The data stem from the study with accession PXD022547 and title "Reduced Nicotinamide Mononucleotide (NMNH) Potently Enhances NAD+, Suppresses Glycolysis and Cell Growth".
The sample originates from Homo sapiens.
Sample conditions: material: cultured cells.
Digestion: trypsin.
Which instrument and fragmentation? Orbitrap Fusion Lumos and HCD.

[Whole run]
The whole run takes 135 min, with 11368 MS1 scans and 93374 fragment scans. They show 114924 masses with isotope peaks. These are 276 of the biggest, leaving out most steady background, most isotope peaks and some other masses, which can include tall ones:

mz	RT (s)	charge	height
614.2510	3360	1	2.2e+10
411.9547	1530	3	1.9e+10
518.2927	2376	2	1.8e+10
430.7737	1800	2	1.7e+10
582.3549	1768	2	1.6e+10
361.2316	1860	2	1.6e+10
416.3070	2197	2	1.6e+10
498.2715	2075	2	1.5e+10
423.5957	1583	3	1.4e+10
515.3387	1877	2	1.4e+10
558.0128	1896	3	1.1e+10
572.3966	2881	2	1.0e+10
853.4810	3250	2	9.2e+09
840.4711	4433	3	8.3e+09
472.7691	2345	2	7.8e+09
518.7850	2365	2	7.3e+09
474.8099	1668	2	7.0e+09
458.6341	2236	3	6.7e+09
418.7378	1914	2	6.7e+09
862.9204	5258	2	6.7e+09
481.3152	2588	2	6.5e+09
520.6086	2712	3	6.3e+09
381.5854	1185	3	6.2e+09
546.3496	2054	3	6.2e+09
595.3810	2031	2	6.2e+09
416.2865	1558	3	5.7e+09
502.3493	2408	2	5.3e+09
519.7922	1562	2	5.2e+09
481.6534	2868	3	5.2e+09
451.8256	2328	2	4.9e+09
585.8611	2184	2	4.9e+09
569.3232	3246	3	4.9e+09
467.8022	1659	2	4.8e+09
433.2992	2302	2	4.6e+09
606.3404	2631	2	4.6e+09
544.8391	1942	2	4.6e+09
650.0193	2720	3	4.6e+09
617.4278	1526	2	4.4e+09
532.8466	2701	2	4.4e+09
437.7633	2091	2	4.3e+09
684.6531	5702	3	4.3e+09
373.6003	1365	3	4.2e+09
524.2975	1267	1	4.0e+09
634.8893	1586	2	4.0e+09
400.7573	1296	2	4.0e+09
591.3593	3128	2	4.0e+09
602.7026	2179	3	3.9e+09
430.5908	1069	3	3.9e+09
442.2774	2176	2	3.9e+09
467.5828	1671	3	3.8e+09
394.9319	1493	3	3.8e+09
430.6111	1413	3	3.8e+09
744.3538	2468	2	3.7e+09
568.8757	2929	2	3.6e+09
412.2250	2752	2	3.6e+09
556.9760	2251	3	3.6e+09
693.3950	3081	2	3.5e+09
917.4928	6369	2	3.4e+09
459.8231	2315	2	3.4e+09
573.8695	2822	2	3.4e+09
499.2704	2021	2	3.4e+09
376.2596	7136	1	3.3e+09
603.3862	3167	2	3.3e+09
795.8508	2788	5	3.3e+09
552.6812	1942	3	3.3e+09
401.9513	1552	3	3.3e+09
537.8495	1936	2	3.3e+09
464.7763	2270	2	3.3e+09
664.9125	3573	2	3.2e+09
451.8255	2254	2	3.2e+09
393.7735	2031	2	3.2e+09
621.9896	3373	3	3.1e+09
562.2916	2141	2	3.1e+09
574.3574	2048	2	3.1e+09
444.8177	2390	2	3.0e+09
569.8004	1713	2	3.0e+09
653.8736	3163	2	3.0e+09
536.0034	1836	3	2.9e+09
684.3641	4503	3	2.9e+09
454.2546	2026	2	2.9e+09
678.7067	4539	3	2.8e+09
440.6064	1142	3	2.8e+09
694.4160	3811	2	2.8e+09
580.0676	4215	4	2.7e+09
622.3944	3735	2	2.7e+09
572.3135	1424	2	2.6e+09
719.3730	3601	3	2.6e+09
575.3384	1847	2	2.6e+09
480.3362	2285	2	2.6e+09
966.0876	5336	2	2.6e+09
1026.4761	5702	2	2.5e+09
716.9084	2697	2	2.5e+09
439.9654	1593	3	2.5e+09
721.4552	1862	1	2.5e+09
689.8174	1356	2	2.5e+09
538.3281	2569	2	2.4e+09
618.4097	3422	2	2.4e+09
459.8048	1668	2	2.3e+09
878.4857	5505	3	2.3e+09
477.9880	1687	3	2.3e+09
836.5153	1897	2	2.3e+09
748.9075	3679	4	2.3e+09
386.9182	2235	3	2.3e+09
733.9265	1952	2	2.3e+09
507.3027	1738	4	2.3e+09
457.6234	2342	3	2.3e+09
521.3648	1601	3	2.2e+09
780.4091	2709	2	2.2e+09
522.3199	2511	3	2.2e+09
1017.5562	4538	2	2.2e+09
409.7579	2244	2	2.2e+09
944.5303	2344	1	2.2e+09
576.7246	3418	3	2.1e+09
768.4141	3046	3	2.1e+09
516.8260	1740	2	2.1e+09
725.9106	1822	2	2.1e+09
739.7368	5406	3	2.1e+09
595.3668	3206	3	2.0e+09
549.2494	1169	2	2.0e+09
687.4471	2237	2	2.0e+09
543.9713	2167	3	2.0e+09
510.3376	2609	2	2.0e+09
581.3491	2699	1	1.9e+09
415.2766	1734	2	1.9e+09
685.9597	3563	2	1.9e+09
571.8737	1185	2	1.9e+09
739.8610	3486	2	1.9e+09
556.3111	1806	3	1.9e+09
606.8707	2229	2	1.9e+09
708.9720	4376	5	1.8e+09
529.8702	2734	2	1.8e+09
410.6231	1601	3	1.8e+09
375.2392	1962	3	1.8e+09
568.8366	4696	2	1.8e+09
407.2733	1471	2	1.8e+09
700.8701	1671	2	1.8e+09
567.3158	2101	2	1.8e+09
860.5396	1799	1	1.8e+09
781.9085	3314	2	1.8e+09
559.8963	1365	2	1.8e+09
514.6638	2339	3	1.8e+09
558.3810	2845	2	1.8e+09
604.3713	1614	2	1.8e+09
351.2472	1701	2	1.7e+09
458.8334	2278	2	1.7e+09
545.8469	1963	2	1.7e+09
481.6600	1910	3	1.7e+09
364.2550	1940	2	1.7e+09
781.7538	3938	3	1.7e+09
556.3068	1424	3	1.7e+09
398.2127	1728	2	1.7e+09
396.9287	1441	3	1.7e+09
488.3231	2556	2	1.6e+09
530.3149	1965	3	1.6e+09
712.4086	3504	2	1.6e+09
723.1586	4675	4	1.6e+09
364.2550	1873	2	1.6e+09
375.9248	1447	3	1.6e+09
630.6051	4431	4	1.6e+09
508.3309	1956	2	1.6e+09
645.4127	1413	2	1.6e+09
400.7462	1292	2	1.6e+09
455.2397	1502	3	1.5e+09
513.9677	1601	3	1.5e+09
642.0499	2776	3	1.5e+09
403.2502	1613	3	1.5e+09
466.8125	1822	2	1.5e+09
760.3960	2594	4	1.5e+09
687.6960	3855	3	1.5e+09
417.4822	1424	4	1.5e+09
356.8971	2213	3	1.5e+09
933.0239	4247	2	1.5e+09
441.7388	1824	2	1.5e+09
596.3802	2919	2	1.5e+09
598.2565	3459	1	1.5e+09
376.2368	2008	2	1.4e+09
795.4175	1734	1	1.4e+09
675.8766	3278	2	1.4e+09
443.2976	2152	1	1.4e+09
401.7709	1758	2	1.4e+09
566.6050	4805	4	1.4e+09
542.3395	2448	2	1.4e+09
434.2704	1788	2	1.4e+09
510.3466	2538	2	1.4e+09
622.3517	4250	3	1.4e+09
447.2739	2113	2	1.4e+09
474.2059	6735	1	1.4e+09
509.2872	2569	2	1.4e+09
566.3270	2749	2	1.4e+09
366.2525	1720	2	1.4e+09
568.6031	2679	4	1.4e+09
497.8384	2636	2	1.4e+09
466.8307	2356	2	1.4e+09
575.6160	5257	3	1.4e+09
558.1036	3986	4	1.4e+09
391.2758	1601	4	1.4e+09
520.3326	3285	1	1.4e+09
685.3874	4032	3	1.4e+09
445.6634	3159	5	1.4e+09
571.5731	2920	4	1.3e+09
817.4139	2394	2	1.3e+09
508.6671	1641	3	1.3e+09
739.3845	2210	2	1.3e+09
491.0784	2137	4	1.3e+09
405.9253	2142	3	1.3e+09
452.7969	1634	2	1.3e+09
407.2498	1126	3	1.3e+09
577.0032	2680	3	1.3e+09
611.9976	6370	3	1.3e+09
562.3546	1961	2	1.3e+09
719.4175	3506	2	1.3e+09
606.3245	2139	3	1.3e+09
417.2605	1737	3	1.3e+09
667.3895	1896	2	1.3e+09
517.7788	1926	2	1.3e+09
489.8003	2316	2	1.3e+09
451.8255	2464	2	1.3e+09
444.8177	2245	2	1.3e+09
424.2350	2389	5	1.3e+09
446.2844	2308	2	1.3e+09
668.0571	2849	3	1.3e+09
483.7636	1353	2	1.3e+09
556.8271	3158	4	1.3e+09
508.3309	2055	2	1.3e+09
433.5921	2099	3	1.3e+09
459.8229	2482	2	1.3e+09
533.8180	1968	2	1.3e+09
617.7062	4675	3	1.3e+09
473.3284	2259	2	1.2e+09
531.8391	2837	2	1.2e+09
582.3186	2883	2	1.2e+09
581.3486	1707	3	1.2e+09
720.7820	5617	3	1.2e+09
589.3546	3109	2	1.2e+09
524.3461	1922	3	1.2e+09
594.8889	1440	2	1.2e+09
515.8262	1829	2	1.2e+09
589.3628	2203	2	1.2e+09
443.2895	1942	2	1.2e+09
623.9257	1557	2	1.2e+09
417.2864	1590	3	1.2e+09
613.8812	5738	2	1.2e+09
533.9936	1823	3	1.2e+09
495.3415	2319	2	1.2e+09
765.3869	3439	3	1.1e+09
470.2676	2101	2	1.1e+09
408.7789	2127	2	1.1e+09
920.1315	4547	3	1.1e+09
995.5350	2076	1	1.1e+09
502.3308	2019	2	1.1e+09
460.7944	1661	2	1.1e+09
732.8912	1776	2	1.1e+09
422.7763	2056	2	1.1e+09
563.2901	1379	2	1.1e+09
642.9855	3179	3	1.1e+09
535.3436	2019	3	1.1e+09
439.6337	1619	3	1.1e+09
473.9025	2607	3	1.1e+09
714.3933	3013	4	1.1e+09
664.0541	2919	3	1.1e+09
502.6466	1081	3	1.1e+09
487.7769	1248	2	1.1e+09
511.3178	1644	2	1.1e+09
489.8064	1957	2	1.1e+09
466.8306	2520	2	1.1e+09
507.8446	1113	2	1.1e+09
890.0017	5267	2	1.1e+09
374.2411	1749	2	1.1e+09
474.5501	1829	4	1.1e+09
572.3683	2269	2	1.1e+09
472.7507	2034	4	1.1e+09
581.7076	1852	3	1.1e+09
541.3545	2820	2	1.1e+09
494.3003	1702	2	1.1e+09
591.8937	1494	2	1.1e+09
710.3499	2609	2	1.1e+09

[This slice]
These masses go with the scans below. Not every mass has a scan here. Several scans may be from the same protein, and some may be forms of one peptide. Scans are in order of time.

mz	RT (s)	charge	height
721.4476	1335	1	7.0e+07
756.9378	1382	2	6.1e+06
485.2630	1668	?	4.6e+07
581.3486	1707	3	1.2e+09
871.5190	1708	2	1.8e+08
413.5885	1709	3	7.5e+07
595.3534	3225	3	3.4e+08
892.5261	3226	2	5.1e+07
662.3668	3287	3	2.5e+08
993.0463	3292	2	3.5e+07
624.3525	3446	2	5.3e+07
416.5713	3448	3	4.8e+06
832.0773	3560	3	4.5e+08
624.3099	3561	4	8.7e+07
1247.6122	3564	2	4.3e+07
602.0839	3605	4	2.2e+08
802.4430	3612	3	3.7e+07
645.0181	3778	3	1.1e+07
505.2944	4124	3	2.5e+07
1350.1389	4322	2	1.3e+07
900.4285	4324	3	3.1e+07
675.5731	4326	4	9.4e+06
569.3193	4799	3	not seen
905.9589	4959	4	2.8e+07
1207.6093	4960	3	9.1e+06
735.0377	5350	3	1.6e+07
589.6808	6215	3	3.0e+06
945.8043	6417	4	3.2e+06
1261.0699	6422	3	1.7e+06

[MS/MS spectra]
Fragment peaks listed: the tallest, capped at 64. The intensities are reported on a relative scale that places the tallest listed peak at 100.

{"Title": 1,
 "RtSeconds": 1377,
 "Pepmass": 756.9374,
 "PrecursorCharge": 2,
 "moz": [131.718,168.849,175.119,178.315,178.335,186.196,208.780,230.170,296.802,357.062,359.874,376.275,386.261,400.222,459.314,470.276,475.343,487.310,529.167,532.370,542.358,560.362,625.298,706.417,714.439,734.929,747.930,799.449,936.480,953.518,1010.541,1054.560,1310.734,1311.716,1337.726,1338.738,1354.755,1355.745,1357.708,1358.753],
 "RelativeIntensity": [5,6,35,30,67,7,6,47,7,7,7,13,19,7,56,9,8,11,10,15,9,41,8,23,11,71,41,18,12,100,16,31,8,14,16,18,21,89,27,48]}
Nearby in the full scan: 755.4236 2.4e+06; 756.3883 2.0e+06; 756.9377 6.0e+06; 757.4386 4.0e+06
Ranking:
1) TK[+229.1629]TPGPGAQSALR | almost certain, 99%
Labelled peaks:
175.119 y1
230.170 tag ion
400.222 y8 2+
459.314 b2
470.276 b8 2+
532.370 a3
542.358 b3-H2O
560.362 b3
706.417 y12 2+
714.439 b5
747.930 p-H2O 2+
799.449 y8
936.480 y10-NH3
953.518 y10
1054.560 y11
1338.738 b12

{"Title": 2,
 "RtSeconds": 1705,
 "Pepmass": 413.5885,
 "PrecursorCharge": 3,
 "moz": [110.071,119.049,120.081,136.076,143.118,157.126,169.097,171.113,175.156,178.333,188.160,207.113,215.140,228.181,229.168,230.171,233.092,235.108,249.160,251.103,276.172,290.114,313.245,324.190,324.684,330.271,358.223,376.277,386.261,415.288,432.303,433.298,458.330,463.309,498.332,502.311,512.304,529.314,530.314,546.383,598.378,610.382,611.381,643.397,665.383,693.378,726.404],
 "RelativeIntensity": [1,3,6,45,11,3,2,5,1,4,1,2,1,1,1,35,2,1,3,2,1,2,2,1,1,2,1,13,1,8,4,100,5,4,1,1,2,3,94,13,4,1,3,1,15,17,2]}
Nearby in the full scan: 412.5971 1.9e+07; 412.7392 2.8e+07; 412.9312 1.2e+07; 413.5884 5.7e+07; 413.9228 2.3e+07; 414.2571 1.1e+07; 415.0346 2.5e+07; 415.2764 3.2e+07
Ranking:
1) K[+229.1629]GDYLGK[+229.1629] | more likely than not, 80%
Labelled peaks:
136.076 immonium Y
143.118 int(LG-CO)
171.113 int(LG)
230.171 tag ion
330.271 a1
376.277 y1
415.288 b2
433.298 y2
512.304 b3-H2O
530.314 b3
546.383 y3
665.383 a4
693.378 b4

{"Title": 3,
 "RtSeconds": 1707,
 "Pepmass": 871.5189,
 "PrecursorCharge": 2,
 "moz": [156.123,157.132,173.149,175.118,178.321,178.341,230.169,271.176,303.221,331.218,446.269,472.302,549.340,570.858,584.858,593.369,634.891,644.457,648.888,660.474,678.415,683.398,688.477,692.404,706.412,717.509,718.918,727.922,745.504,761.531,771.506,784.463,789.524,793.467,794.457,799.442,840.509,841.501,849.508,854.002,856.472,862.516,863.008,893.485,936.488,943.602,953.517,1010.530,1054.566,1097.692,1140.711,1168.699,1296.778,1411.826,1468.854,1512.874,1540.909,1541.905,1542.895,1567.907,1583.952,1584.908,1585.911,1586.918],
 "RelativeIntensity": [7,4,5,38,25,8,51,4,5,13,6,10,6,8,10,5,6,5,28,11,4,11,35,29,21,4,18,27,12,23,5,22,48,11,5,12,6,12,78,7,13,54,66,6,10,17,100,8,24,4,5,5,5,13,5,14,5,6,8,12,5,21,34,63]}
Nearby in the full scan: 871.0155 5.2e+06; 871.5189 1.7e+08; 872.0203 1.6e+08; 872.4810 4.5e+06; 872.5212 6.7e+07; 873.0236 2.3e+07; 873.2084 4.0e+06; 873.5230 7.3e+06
Relative to scan 1, this peptide measures about 229.16 Da heavier. The peaks in common include scan 1's y1, y8, y10, y11 and y12 2+. Shifted by that mass, divided by the ion's charge: that scan's b2 to 688.477, b3 to 789.524, b5 to 943.602, b8 2+ to 584.858, b12 to 1567.907.
Ranking:
1) [+229.1629]-TK[+229.1629]TPGPGAQSALR | almost certain, 99%
Labelled peaks:
175.118 y1
230.169 tag ion
271.176 y2-NH3
303.221 a1
331.218 b1
446.269 y4
549.340 b7 2+
584.858 b8 2+
648.888 b9 2+
660.474 a2
683.398 b10-H2O 2+
688.477 b2
692.404 b10 2+
706.412 y12 2+
718.918 b11-H2O 2+
727.922 b11 2+
761.531 a3
771.506 b3-H2O
784.463 b12 2+
789.524 b3
799.442 y8
856.472 y9
862.516 p-H2O 2+
863.008 p-NH3 2+
936.488 y10-NH3
943.602 b5
953.517 y10
1054.566 y11
1140.711 a8
1168.699 b8
1296.778 b9
1411.826 y12
1567.907 b12

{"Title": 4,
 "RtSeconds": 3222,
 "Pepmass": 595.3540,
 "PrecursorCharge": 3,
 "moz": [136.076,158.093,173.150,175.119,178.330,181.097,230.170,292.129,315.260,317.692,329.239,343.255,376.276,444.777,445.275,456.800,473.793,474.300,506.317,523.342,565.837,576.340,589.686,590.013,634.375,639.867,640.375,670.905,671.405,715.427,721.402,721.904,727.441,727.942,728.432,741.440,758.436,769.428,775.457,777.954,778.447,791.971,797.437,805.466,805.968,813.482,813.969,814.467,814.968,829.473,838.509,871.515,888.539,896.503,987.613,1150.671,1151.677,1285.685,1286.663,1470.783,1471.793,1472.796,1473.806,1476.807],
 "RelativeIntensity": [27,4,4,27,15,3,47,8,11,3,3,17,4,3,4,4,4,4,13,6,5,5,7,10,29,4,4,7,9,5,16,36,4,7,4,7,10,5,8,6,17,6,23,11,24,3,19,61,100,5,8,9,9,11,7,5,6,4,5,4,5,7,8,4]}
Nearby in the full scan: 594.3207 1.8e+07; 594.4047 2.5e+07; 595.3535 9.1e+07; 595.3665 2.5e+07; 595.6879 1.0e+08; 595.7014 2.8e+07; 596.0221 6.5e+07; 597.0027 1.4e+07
Ranking:
1) [+229.1629]-IYQYVINK[+229.1629]ER | almost certain, 99%
Labelled peaks:
136.076 immonium Y
158.093 y1-NH3
175.119 y1
230.170 tag ion
315.260 a1
343.255 b1
444.777 y5 2+
445.275 y5 2+ iso1
506.317 b2
589.686 p-NH3 3+
634.375 b3
639.867 y8 2+
640.375 y8 2+ iso1
721.402 y9 2+
758.436 y4-NH3
775.457 y4
797.437 b4
805.466 b9 2+
871.515 y5-NH3
888.539 y5
896.503 b5
987.613 y6
1150.671 y7
1151.677 y7 iso1

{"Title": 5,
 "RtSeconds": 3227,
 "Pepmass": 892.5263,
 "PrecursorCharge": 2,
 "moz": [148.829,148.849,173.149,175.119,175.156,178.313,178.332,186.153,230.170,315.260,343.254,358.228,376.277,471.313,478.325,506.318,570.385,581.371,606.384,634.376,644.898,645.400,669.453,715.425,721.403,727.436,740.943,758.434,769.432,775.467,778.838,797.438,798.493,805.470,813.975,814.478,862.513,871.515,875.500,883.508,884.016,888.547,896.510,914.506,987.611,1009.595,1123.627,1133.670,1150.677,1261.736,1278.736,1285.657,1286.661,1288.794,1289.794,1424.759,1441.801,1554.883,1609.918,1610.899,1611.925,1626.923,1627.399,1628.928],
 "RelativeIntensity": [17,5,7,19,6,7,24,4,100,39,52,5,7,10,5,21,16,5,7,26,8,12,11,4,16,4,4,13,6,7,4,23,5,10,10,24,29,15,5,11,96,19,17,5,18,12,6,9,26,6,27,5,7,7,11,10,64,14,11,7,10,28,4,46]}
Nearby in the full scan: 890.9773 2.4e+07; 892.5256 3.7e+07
Same neutral mass as scan 4, at another charge and at about the same time. Recurring here: scan 4's b5, b9 2+, y1, y4, y5, y6, y7 and y9 2+.
Ranking:
1) [+229.1629]-IYQYVINK[+229.1629]ER | almost certain, 99%
Labelled peaks:
175.119 y1
230.170 tag ion
315.260 a1
343.254 b1
478.325 a2
506.318 b2
606.384 a3
634.376 b3
721.403 y9 2+
740.943 b8 2+
758.434 y4-NH3
775.467 y4
797.438 b4
805.470 b9 2+
871.515 y5-NH3
884.016 p-NH3 2+
888.547 y5
896.510 b5
987.611 y6
1009.595 b6
1123.627 b7
1150.677 y7
1278.736 y8
1441.801 y9
Probable second peptide in the scan: [+229.1629]-GALVVEDNDSGVPVEETK[+229.1629]K[+229.1629], charge 3, m/z 891.83; its peaks: b2 358.228, y1 376.277, b3 471.313, b4 570.385, b5 669.453, b6 798.493, y7 1288.794

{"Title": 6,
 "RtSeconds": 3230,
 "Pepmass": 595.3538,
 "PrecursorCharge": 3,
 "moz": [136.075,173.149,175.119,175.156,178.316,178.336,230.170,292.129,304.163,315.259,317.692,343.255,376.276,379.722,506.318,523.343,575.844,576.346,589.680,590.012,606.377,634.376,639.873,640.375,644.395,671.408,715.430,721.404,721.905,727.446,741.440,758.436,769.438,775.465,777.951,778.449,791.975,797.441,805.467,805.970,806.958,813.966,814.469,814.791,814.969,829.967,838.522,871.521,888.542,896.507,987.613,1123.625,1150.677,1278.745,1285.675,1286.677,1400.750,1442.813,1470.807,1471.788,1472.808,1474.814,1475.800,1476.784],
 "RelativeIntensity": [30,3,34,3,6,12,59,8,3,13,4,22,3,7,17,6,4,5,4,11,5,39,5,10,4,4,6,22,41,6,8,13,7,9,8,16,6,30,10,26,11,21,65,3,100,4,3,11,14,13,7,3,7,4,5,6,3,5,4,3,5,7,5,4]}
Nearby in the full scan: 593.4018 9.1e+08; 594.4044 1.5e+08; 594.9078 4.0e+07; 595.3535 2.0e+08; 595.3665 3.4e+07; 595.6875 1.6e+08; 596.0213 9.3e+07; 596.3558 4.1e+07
Same precursor as scan 4 and at about the same time. Shared peaks include that scan's b9 2+, y1, y4, y5, y6, y7, y8 2+ and y9 2+.
Ranking:
1) [+229.1629]-IYQYVINK[+229.1629]ER | almost certain, 99%
Labelled peaks:
136.075 immonium Y
175.119 y1
230.170 tag ion
304.163 y2
315.259 a1
343.255 b1
379.722 y4-NH3 2+
506.318 b2
575.844 y7 2+
576.346 y7 2+ iso1
589.680 p-NH3 3+
606.377 a3
634.376 b3
639.873 y8 2+
644.395 y3-NH3
721.404 y9 2+
758.436 y4-NH3
775.465 y4
797.441 b4
805.467 b9 2+
871.521 y5-NH3
888.542 y5
896.507 b5
987.613 y6
1123.625 b7
1150.677 y7
1278.745 y8

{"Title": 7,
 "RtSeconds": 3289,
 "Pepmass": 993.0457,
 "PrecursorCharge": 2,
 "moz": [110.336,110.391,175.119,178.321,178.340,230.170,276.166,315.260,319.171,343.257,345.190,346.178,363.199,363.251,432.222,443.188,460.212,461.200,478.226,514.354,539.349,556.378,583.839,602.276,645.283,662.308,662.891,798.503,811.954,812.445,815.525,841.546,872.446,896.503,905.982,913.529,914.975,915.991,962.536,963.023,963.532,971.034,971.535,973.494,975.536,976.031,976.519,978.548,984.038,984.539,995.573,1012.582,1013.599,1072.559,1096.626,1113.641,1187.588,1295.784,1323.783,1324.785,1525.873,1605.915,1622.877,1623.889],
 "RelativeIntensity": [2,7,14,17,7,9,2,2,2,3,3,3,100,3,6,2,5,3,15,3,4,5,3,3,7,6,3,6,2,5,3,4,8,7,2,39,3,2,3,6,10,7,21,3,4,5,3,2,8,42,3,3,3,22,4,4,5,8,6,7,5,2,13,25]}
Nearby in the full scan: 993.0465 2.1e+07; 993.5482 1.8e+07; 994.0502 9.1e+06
Ranking:
1) [+229.1629]-IGRIEDVTPIPSDSTR | almost certain, 99%
Labelled peaks:
175.119 y1
230.170 tag ion
276.166 y2
315.260 a1
343.257 b1
345.190 y3-H2O
346.178 y3-NH3
363.199 y3
460.212 y4-H2O
461.200 y4-NH3
478.226 y4
539.349 b3-NH3
556.378 b3
645.283 y6-NH3
662.308 y6
798.503 b5
811.954 b13 2+
872.446 y8
896.503 b6-NH3
905.982 b15 2+
913.529 b6
973.494 y9
984.038 p-H2O 2+
984.539 p-NH3 2+
995.573 b7-NH3
1012.582 b7
1072.559 y10
1096.626 b8-NH3
1113.641 b8
1187.588 y11
1295.784 a10
1323.783 b10
1324.785 b10 iso1
1622.877 b13
1623.889 b13 iso1

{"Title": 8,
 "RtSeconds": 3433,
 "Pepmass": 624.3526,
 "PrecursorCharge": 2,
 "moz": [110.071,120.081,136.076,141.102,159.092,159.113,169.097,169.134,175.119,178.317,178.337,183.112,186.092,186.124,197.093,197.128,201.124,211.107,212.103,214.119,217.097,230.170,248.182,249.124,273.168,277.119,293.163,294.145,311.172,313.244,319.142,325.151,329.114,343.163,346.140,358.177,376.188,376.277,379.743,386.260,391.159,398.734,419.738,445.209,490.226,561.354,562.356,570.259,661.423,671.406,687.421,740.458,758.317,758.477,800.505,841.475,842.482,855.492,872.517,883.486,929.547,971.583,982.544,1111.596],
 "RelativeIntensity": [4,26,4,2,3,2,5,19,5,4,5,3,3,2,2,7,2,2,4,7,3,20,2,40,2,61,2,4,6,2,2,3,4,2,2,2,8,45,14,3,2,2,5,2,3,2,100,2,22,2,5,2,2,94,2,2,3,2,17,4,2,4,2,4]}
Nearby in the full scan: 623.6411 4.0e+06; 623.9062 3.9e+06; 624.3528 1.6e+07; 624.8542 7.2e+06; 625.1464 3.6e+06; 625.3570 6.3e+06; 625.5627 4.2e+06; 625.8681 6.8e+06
Ranking:
1) FEVNPVWK[+229.1629] | almost certain, 99%
Labelled peaks:
120.081 immonium F
159.092 immonium W
169.134 int(PV-CO)
186.124 int(VN-CO)
197.128 int(PV)
212.103 int(NP)
214.119 int(VN)
230.170 tag ion
249.124 a2
277.119 b2
311.172 int(VNP)
325.151 int(EVN-H2O)
343.163 int(EVN)
358.177 b3-H2O
376.188 b3
376.277 y1
379.743 y4 2+
490.226 b4
562.356 y2
570.259 b5-NH3
661.423 y3
758.477 y4
855.492 y5-NH3
872.517 y5
971.583 y6

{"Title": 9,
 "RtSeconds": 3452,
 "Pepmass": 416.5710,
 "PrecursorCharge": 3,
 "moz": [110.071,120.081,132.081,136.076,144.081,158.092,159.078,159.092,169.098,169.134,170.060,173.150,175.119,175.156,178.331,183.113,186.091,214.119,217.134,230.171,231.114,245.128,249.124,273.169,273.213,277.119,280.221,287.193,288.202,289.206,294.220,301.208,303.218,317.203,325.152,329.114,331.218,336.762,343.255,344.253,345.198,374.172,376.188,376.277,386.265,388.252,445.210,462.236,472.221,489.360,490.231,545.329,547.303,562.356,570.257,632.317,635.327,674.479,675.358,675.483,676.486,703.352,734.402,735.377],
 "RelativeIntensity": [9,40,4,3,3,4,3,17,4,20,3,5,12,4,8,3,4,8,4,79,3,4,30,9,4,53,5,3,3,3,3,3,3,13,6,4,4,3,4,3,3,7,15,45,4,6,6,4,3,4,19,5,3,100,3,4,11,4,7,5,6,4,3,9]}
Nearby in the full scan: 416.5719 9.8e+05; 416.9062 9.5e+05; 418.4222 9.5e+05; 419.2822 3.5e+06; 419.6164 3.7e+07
Same neutral mass as scan 8, at another charge and at about the same time. The peaks in common include scan 8's b2, b3, b4, y1 and y2.
Ranking:
1) FEVNPVWK[+229.1629] | almost certain, 99%
Labelled peaks:
120.081 immonium F
159.092 immonium W
214.119 int(VN)
230.171 tag ion
249.124 a2
273.169 y2-NH3 2+
277.119 b2
331.218 y3 2+
376.188 b3
376.277 y1
462.236 a4
472.221 b4-H2O
490.231 b4
545.329 y2-NH3
562.356 y2
570.257 b5-NH3

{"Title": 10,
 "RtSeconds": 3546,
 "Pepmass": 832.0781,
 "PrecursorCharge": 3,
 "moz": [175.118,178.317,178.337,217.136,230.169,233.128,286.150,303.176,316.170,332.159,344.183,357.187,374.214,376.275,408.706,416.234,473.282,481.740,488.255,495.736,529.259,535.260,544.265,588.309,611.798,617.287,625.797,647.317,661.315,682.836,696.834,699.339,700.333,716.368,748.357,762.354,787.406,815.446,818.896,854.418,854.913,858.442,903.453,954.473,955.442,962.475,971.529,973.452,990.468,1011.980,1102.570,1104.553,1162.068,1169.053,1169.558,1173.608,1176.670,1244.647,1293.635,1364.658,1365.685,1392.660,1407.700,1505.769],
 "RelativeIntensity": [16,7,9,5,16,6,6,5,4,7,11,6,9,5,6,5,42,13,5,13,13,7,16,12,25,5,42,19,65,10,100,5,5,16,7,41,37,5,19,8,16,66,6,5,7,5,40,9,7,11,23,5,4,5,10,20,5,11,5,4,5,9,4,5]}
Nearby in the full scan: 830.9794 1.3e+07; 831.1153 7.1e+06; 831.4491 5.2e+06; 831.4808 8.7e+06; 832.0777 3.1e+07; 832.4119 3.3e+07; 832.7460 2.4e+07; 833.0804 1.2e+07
Ranking:
1) [+229.1629]-ADRDESSPYAAMLAAQDVAQR | almost certain, 99%
Labelled peaks:
175.118 y1
230.169 tag ion
286.150 y2-NH3
303.176 y2
316.170 int(AML)
332.159 int(PYA)
344.183 b4 2+
357.187 y3-NH3
374.214 y3
408.706 b5 2+
416.234 b2
473.282 y4
495.736 b7 2+
535.260 b8-H2O 2+
544.265 b8 2+
588.309 y5
617.287 b9-NH3 2+
625.797 b9 2+
661.315 b10 2+
696.834 b11 2+
699.339 y6-NH3
716.368 y6
762.354 b12 2+
787.406 y7
818.896 b13 2+
854.418 b14 2+
854.913 b14 2+ iso1
858.442 y8
962.475 a7
971.529 y9
973.452 b7-NH3
990.468 b7
1102.570 y10
1173.608 y11
1244.647 y12
1364.658 a11
1392.660 b11
1407.700 y13

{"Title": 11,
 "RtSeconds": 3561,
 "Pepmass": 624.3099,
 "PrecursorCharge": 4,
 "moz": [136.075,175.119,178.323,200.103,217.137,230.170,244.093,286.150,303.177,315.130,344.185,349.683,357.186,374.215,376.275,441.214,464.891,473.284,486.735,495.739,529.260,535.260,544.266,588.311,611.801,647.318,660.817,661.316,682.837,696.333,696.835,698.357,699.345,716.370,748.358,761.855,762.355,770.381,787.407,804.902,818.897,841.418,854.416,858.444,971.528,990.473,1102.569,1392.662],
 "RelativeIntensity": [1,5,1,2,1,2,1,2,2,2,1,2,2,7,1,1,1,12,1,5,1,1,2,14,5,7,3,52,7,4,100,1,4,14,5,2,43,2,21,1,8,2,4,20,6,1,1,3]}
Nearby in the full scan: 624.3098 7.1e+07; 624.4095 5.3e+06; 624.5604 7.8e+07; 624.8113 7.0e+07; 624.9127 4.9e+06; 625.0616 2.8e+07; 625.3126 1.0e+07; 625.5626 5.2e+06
Same neutral mass as scan 10, at another charge and at about the same time. The peaks in common include scan 10's y3, y4, y5, y6, y7, y8, y9 and y10.
Ranking:
1) [+229.1629]-ADRDESSPYAAMLAAQDVAQR | almost certain, 99%
Labelled peaks:
136.075 immonium Y
175.119 y1
200.103 int(AQ)
230.170 tag ion
244.093 int(QD)
286.150 y2-NH3
303.177 y2
315.130 int(AQD)
344.185 b4 2+
349.683 y6-H2O 2+
357.186 y3-NH3
374.215 y3
473.284 y4
486.735 b7-H2O 2+
495.739 b7 2+
535.260 b8-H2O 2+
544.266 b8 2+
588.311 y5
661.316 b10 2+
696.835 b11 2+
698.357 y6-H2O
699.345 y6-NH3
716.370 y6
762.355 b12 2+
770.381 y7-NH3
787.407 y7
818.897 b13 2+
841.418 y8-NH3
854.416 b14 2+
858.444 y8
971.528 y9
990.473 b7
1102.569 y10
1392.662 b11

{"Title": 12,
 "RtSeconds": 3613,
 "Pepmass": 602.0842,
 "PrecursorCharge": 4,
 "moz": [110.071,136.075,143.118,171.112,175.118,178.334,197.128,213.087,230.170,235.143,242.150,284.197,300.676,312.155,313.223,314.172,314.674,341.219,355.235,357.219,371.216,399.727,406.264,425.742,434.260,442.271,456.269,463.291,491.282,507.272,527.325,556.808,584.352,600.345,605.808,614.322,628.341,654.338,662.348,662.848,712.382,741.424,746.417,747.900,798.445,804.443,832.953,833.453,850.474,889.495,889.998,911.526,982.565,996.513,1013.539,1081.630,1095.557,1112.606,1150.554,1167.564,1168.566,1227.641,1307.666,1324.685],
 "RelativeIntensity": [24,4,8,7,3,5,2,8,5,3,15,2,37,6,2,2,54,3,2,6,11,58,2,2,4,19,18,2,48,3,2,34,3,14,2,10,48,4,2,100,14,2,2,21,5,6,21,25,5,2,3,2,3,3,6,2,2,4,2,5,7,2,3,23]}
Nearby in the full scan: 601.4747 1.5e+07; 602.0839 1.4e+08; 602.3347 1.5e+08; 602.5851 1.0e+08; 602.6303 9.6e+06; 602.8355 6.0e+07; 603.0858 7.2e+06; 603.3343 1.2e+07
Ranking:
1) [+229.1629]-GFGHIGIAVPDVYSAC[+57.0215]K[+229.1629]R | almost certain, 99%
Labelled peaks:
110.071 immonium H
136.075 immonium Y
143.118 int(IG-CO)
171.112 int(IG)
175.118 y1
197.128 int(VP)
213.087 int(PD)
230.170 tag ion
242.150 int(GIA)
284.197 int(IGI)
312.155 int(VPD)
314.674 b4 2+
341.219 int(GIAV)
355.235 int(IGIA)
371.216 b5 2+
399.727 b6 2+
406.264 a2
425.742 y5 2+
434.260 b2
456.269 b7 2+
463.291 a3
491.282 b3
507.272 y6 2+
556.808 y7 2+
600.345 a4
605.808 y8-NH3 2+
614.322 y8 2+
628.341 b4
654.338 y9-NH3 2+
662.848 y9 2+
712.382 y10 2+
741.424 b5
746.417 y4-NH3
747.900 y11 2+
798.445 b6
804.443 y12 2+
832.953 y13 2+
833.453 y5-NH3
850.474 y5
889.495 y14 2+
889.998 y14 2+ iso1
911.526 b7
982.565 b8
996.513 y6-NH3
1013.539 y6
1081.630 b9
1112.606 y7
1227.641 y8
1307.666 y9-NH3
1324.685 y9

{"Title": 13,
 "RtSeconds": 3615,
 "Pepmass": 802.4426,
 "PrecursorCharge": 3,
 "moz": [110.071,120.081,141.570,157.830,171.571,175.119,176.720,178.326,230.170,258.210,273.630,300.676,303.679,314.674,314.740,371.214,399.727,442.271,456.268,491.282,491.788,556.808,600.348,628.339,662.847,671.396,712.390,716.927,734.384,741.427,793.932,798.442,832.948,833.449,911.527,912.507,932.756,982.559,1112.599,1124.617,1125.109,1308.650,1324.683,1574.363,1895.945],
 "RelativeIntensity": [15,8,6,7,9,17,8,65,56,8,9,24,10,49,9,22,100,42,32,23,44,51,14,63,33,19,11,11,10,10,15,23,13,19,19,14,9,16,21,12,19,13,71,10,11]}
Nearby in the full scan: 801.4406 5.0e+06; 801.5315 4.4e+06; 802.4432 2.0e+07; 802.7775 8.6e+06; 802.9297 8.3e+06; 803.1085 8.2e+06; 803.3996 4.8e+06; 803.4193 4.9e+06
The same neutral mass as scan 12, at another charge and at about the same time. The peaks in common include that scan's b8, y1, y7, y7 2+, y9, y9 2+, y10 2+ and y13 2+.
Ranking:
1) [+229.1629]-GFGHIGIAVPDVYSAC[+57.0215]K[+229.1629]R | almost certain, 99%
Labelled peaks:
110.071 immonium H
120.081 immonium F
175.119 y1
230.170 tag ion
314.674 b4 2+
371.214 b5 2+
399.727 b6 2+
456.268 b7 2+
491.282 b3
491.788 b8 2+
556.808 y7 2+
600.348 a4
628.339 b4
662.847 y9 2+
712.390 y10 2+
741.427 b5
798.442 b6
832.948 y13 2+
833.449 y5-NH3
911.527 b7
982.559 b8
1112.599 y7
1324.683 y9

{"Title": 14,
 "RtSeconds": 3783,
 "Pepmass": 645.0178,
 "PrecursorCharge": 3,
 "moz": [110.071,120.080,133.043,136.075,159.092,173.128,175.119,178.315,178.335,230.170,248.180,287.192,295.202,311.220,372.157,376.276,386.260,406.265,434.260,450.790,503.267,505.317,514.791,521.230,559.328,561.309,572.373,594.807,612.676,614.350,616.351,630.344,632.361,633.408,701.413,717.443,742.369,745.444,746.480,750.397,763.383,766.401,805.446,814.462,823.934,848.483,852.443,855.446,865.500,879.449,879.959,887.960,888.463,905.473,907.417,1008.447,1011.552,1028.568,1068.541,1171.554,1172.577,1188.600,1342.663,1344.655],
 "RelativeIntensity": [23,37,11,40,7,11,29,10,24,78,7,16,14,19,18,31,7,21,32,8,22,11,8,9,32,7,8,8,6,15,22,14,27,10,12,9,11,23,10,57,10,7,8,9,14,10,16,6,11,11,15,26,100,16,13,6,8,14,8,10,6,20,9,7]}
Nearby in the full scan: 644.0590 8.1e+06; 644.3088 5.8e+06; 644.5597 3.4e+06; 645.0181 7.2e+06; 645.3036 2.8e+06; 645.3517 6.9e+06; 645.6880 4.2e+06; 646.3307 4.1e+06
Ranking:
1) [+229.1629]-GFPTIC[+57.0215]YFEK[+229.1629]GR | almost certain, 99%
Labelled peaks:
120.080 immonium F
133.043 immonium C(cam)
136.075 immonium Y
175.119 y1
230.170 tag ion
287.192 b1
295.202 y3 2+
406.265 a2
434.260 b2
514.791 y6 2+
572.373 y3-NH3
594.807 y7 2+
614.350 b4-H2O
632.361 b4
701.413 y4-NH3
745.444 b5
750.397 y10 2+
823.934 y11 2+
848.483 y5-NH3
865.500 y5
879.959 b11 2+
905.473 b6
1011.552 y6-NH3
1028.568 y6
1068.541 b7
1188.600 y7
1344.655 b9

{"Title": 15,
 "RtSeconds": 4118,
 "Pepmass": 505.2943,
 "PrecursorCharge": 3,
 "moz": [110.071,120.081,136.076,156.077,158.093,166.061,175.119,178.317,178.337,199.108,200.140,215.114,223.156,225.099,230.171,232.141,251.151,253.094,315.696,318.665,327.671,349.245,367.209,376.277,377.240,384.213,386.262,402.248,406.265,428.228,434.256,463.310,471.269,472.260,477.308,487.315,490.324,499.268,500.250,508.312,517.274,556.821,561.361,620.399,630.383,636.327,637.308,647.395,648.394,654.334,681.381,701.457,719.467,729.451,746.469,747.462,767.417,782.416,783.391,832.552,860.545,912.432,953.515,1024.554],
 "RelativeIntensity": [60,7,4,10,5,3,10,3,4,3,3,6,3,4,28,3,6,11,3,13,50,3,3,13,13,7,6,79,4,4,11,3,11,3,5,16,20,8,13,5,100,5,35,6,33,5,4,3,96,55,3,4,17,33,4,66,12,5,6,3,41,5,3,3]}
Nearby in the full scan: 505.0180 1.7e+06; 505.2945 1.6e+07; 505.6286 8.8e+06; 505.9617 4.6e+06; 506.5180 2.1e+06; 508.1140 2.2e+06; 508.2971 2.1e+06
Ranking:
1) [+229.1629]-FLASVLHN[+0.9840]GLGR | almost certain, 99%
Labelled peaks:
110.071 immonium H
120.081 immonium F
158.093 y1-NH3
175.119 y1
215.114 y2-NH3
223.156 int(LH-CO)
225.099 int(HN[+0.9840]-CO)
230.171 tag ion
232.141 y2
251.151 int(LH)
253.094 int(HN[+0.9840])
327.671 y6 2+
349.245 a1
377.240 b1
384.213 y7 2+
402.248 y4
490.324 b2
500.250 y5-NH3
517.274 y5
556.821 b8 2+
561.361 b3
620.399 a4
630.383 b4-H2O
637.308 y6-NH3
648.394 b4
654.334 y6
719.467 a5
729.451 b5-H2O
747.462 b5
767.417 y7
832.552 a6
860.545 b6
953.515 y9
1024.554 y10

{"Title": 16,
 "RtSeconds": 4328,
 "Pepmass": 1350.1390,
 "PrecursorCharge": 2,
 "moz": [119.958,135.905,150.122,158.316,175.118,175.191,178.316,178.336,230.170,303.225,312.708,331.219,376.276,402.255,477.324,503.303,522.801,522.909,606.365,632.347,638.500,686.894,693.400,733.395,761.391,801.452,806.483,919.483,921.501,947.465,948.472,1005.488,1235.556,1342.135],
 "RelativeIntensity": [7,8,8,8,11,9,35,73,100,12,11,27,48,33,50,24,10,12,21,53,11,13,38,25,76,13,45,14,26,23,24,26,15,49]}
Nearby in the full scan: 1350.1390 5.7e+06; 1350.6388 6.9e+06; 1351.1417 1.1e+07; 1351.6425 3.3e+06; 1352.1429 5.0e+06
Ranking:
1) [+229.1629]-TATEEWGTEDWNEDLSETK[+229.1629] | almost certain, 99%
Labelled peaks:
230.170 tag ion
303.225 a1
331.219 b1
376.276 y1
402.255 b2
477.324 y2
503.303 b3
606.365 y3
632.347 b4
693.400 y4
733.395 a5
761.391 b5
806.483 y5
921.501 y6
947.465 b6
948.472 b6 iso1

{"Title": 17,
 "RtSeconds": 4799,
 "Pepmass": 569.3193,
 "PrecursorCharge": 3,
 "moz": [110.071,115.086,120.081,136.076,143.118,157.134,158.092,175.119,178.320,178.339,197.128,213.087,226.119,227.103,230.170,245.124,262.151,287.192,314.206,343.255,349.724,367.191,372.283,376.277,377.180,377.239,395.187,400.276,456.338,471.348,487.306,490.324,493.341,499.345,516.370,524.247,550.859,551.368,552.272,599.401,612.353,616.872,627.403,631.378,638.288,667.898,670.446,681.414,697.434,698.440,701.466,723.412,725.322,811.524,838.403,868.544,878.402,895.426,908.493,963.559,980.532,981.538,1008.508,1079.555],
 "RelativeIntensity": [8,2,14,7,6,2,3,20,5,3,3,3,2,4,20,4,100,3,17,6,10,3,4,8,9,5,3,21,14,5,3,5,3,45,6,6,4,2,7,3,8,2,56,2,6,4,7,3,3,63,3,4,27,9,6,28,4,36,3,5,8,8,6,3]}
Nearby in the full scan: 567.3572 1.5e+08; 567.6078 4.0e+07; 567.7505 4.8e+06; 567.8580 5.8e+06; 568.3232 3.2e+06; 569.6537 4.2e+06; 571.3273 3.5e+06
Ranking:
1) [+229.1629]-GLVQALGLSNFN[+0.9840]SR | almost certain, 99%
Labelled peaks:
120.081 immonium F
158.092 y1-NH3
175.119 y1
230.170 tag ion
245.124 y2-NH3
262.151 y2
287.192 b1
372.283 a2
377.180 y3
400.276 b2
471.348 a3
499.345 b3
524.247 y4
627.403 b4
638.288 y5
670.446 a5
681.414 b5-NH3
698.440 b5
725.322 y6
811.524 b6
838.403 y7
868.544 b7
878.402 y8-NH3
895.426 y8
1008.508 y9
1079.555 y10

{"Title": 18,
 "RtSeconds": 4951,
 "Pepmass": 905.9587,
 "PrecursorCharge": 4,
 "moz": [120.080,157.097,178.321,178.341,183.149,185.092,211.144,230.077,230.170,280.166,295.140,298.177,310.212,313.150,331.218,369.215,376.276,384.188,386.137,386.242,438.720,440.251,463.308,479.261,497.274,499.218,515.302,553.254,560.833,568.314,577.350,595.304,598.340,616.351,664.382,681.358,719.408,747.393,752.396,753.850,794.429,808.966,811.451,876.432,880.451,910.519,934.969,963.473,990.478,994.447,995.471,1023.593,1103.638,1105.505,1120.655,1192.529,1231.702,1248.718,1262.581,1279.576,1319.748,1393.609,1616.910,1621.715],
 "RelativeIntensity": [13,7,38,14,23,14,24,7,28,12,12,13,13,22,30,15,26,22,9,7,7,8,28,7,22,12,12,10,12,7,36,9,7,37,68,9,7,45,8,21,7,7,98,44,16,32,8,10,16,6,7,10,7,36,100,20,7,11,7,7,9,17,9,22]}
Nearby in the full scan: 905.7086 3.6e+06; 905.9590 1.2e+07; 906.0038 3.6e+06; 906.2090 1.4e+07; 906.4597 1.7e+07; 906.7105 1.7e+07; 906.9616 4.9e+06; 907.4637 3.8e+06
Ranking:
1) [+229.1629]-TPSTMENDSSNLDPSQAPSLAQPLVFSNSK[+229.1629] | almost certain, 99%
Labelled peaks:
120.080 immonium F
157.097 int(PS-CO)
183.149 int(PL-CO)
185.092 int(PS)
211.144 int(PL)
230.077 int(ND)
230.170 tag ion
280.166 int(PSL-H2O)
295.140 int(PSQ-H2O)
298.177 int(PSL)
310.212 int(PLV)
313.150 int(PSQ)
331.218 b1
369.215 int(APSL)
376.276 y1
384.188 int(PSQA)
463.308 y2
497.274 int(PSLAQ)
515.302 b3
560.833 y8 2+
577.350 y3
598.340 b4-H2O
616.351 b4
664.382 y4
747.393 b5
794.429 y5-NH3
808.966 y13 2+
811.451 y5
876.432 b6
910.519 y6
990.478 b7
1023.593 y7
1103.638 y8-NH3
1105.505 b8
1120.655 y8
1192.529 b9
1231.702 y9-NH3
1248.718 y9
1279.576 b10
1319.748 y10
1393.609 b11
1616.910 y13
1621.715 b13

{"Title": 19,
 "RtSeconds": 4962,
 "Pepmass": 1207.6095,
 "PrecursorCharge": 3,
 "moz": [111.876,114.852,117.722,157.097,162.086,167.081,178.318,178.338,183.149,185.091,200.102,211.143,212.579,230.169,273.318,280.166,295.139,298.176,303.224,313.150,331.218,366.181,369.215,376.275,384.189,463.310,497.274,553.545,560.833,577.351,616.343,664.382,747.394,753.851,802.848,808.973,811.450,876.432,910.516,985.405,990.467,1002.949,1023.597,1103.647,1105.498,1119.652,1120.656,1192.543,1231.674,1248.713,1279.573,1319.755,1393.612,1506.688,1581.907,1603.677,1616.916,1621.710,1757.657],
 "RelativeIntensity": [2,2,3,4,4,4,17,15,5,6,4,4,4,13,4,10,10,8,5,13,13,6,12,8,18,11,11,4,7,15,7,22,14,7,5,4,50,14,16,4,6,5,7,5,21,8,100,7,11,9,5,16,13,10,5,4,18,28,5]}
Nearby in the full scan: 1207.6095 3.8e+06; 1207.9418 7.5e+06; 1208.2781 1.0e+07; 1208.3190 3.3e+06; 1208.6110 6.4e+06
Same neutral mass as scan 18, in a different charge state and at about the same time. Shared peaks include scan 18's y6, y7, y8, y8 2+, y9, y10, y13 and y13 2+.
Ranking:
1) [+229.1629]-TPSTMENDSSNLDPSQAPSLAQPLVFSNSK[+229.1629] | almost certain, 99%
Labelled peaks:
157.097 int(PS-CO)
167.081 int(PS-H2O)
183.149 int(PL-CO)
185.091 int(PS)
200.102 int(QA)
211.143 int(PL)
230.169 tag ion
280.166 int(PSL-H2O)
295.139 int(PSQ-H2O)
298.176 int(PSL)
303.224 a1
313.150 int(PSQ)
331.218 b1
369.215 int(APSL)
376.275 y1
384.189 int(PSQA)
463.310 y2
497.274 int(PSLAQ)
560.833 y8 2+
577.351 y3
616.343 b4
664.382 y4
747.394 b5
808.973 y13 2+
811.450 y5
876.432 b6
910.516 y6
990.467 b7
1023.597 y7
1103.647 y8-NH3
1105.498 b8
1120.656 y8
1192.543 b9
1231.674 y9-NH3
1248.713 y9
1279.573 b10
1319.755 y10
1393.612 b11
1506.688 b12
1616.916 y13
1621.710 b13

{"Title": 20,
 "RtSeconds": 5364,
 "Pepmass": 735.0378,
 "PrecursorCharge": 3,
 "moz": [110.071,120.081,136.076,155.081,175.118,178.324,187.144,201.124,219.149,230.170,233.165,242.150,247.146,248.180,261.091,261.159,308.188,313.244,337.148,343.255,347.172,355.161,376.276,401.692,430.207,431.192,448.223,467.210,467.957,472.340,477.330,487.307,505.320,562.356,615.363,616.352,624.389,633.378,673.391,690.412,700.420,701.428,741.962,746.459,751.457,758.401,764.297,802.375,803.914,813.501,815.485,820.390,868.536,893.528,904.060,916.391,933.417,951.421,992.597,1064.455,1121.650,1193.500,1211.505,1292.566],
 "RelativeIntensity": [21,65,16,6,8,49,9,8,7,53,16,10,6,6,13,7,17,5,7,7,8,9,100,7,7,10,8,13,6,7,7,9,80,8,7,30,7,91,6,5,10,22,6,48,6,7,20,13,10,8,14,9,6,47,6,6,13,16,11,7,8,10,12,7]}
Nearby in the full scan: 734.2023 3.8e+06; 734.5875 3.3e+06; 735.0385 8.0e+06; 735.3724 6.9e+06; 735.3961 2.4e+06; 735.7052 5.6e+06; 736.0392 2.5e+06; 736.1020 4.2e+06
Ranking:
1) QAFTPSSTMMEVFLQEK[+229.1629] | almost certain, 99%
Labelled peaks:
120.081 immonium F
219.149 int(VF-CO)
230.170 tag ion
233.165 int(FL-CO)
242.150 int(LQ)
247.146 int(VF)
261.091 int(ME)
261.159 int(FL)
308.188 y3-H2O 2+
347.172 b3
376.276 y1
430.207 b4-H2O
431.192 b4-NH3
448.223 b4
487.307 y2-H2O
505.320 y2
615.363 y3-H2O
616.352 y3-NH3
633.378 y3
746.459 y4
802.375 b8-H2O
820.390 b8
893.528 y5
933.417 b9-H2O
951.421 b9
992.597 y6
1064.455 b10-H2O
1121.650 y7
1193.500 b11-H2O
1211.505 b11
1292.566 b12-H2O

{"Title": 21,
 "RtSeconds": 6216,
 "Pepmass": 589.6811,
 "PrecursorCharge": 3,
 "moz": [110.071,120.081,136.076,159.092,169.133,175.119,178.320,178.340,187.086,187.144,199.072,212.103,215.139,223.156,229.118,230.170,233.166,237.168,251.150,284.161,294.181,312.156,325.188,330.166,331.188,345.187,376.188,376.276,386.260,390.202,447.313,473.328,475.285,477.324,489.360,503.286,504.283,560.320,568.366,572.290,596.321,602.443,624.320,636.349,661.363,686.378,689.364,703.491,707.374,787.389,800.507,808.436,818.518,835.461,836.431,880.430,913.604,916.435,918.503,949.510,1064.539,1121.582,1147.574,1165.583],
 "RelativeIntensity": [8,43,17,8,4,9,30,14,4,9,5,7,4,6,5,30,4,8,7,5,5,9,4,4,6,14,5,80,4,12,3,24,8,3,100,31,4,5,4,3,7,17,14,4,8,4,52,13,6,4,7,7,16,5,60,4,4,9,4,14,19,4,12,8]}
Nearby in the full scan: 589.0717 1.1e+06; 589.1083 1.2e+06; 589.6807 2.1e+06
Ranking:
1) [+229.1629]-C[+57.0215]IWFLDTLIK[+229.1629] | almost certain, 99%
Labelled peaks:
120.081 immonium F
159.092 immonium W
187.144 int(TL-CO)
215.139 int(TL)
229.118 int(LD)
230.170 tag ion
312.156 int(LDT-H2O)
330.166 int(LDT)
376.188 int(FLD)
376.276 y1
390.202 b1
475.285 a2
489.360 y2
503.286 b2
560.320 int(IWFL)
602.443 y3
661.363 a3
689.364 b3
703.491 y4
800.507 y5-H2O
808.436 a4
818.518 y5
836.431 b4
949.510 b5
1064.539 b6
1147.574 b7-H2O
1165.583 b7

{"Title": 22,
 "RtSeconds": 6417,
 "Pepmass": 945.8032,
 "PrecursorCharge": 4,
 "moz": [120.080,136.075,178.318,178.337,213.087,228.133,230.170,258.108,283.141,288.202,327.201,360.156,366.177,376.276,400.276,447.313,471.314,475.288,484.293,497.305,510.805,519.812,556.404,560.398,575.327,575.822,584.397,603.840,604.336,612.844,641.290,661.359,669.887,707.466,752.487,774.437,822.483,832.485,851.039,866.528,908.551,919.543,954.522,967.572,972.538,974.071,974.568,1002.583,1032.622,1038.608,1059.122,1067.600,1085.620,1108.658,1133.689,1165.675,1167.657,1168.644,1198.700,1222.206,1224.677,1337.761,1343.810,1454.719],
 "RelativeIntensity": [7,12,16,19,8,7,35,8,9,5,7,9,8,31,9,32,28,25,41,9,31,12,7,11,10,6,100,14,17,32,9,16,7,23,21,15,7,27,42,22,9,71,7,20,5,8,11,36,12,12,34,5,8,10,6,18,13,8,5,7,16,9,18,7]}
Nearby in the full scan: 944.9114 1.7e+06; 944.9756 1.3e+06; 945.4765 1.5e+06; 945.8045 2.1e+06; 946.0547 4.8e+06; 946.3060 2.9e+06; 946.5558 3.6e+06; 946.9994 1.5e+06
Ranking:
1) [+229.1629]-GIALPANTAEGLLNVIGMDK[+229.1629]PLTLPDFLAK[+229.1629] | almost certain, 99%
Labelled peaks:
120.080 immonium F
213.087 int(PD)
228.133 int(LN)
230.170 tag ion
258.108 int(AEG)
283.141 int(PAN)
327.201 int(LNV)
360.156 int(PDF)
376.276 y1
400.276 b2
447.313 y2
471.314 b3
556.404 a4
560.398 y3
584.397 b4
707.466 y4
752.487 b6
822.483 y5
851.039 y11 2+
866.528 b7
908.551 y12 2+
919.543 y6
967.572 b8
974.071 y13 2+
974.568 y13 2+ iso1
1002.583 y14 2+
1032.622 y7
1038.608 b9
1059.122 y15 2+
1108.658 y16 2+
1133.689 y8
1165.675 y17 2+
1167.657 b10
1224.677 b11
1337.761 b12
1343.810 y10

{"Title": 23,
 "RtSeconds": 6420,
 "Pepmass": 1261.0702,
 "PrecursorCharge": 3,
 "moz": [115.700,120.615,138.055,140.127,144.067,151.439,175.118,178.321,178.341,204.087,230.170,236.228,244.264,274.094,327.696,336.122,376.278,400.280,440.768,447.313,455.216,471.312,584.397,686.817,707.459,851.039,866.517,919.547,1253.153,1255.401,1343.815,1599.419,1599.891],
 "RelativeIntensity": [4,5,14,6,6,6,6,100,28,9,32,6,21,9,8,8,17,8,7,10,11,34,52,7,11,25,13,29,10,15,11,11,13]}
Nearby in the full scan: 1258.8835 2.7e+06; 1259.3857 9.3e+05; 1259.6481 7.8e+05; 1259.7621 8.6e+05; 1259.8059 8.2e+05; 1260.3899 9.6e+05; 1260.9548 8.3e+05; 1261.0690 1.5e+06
Ranking:
1) [+229.1629]-GIALPANTAEGLLNVIGMDK[+229.1629]PLTLPDFLAK[+229.1629] isolated at M+1 | highly likely, 90%
Labelled peaks:
230.170 tag ion
376.278 y1
400.280 b2
447.313 y2
471.312 b3
584.397 b4
707.459 y4
851.039 y11 2+
919.547 y6
1343.815 y10

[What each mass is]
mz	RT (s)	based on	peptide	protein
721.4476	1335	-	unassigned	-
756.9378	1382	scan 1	TK[+229.1629]TPGPGAQSALR	RPS14
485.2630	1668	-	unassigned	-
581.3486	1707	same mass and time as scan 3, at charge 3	[+229.1629]-TK[+229.1629]TPGPGAQSALR	RPS14
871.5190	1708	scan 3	[+229.1629]-TK[+229.1629]TPGPGAQSALR	RPS14
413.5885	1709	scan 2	K[+229.1629]GDYLGK[+229.1629] (uncertain)	CTPS1, if the peptide is right
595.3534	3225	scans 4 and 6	[+229.1629]-IYQYVINK[+229.1629]ER	CTPS1
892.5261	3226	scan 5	[+229.1629]-IYQYVINK[+229.1629]ER	CTPS1
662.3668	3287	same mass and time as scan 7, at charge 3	[+229.1629]-IGRIEDVTPIPSDSTR	RPS14
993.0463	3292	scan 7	[+229.1629]-IGRIEDVTPIPSDSTR	RPS14
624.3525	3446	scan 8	FEVNPVWK[+229.1629]	CTPS1
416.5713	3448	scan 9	FEVNPVWK[+229.1629]	CTPS1
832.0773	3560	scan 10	[+229.1629]-ADRDESSPYAAMLAAQDVAQR	RPS14
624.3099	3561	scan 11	[+229.1629]-ADRDESSPYAAMLAAQDVAQR	RPS14
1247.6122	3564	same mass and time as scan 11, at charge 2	[+229.1629]-ADRDESSPYAAMLAAQDVAQR	RPS14
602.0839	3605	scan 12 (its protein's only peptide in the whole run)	[+229.1629]-GFGHIGIAVPDVYSAC[+57.0215]K[+229.1629]R	GLO1 (rests on one peptide)
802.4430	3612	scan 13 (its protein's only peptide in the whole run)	[+229.1629]-GFGHIGIAVPDVYSAC[+57.0215]K[+229.1629]R	GLO1 (rests on one peptide)
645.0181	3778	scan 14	[+229.1629]-GFPTIC[+57.0215]YFEK[+229.1629]GR	PDIA5
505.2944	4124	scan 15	[+229.1629]-FLASVLHN[+0.9840]GLGR	MRPL43 (or a close relative)
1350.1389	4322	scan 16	[+229.1629]-TATEEWGTEDWNEDLSETK[+229.1629]	UBAP2L (or a close relative)
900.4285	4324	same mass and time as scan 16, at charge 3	[+229.1629]-TATEEWGTEDWNEDLSETK[+229.1629]	UBAP2L (or a close relative)
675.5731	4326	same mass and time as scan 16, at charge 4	[+229.1629]-TATEEWGTEDWNEDLSETK[+229.1629]	UBAP2L (or a close relative)
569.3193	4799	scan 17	[+229.1629]-GLVQALGLSNFN[+0.9840]SR	AKR1A1
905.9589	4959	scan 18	[+229.1629]-TPSTMENDSSNLDPSQAPSLAQPLVFSNSK[+229.1629]	UBAP2L (or a close relative)
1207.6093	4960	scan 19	[+229.1629]-TPSTMENDSSNLDPSQAPSLAQPLVFSNSK[+229.1629]	UBAP2L (or a close relative)
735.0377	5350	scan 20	QAFTPSSTMMEVFLQEK[+229.1629]	UBAP2L (or a close relative)
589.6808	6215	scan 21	[+229.1629]-C[+57.0215]IWFLDTLIK[+229.1629]	POLR1E
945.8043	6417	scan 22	[+229.1629]-GIALPANTAEGLLNVIGMDK[+229.1629]PLTLPDFLAK[+229.1629]	ADA
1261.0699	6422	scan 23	[+229.1629]-GIALPANTAEGLLNVIGMDK[+229.1629]PLTLPDFLAK[+229.1629] isolated at M+1	ADA

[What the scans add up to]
- Scans 1, 3, 7, 10 and 11: 3 peptides of Small ribosomal subunit protein uS11 (RPS14, P62263). These scans cover residues 64-84, 105-117 and 126-141 of its 151 residues.
- Scans 4, 5, 6, 8 and 9: 2 peptides of CTP synthase 1 (CTPS1, P17812). These scans cover residues 93-102 and 482-489 of its 591 residues. Scan 2 may belong here too.
- Scans 16, 18, 19 and 20: 3 peptides of Isoform 2 of Ubiquitin-associated protein 2-like (UBAP2L, Q14157-1). These scans cover residues 239-257, 291-320 and 422-438 of its 983 residues. Each could also come from a close relative.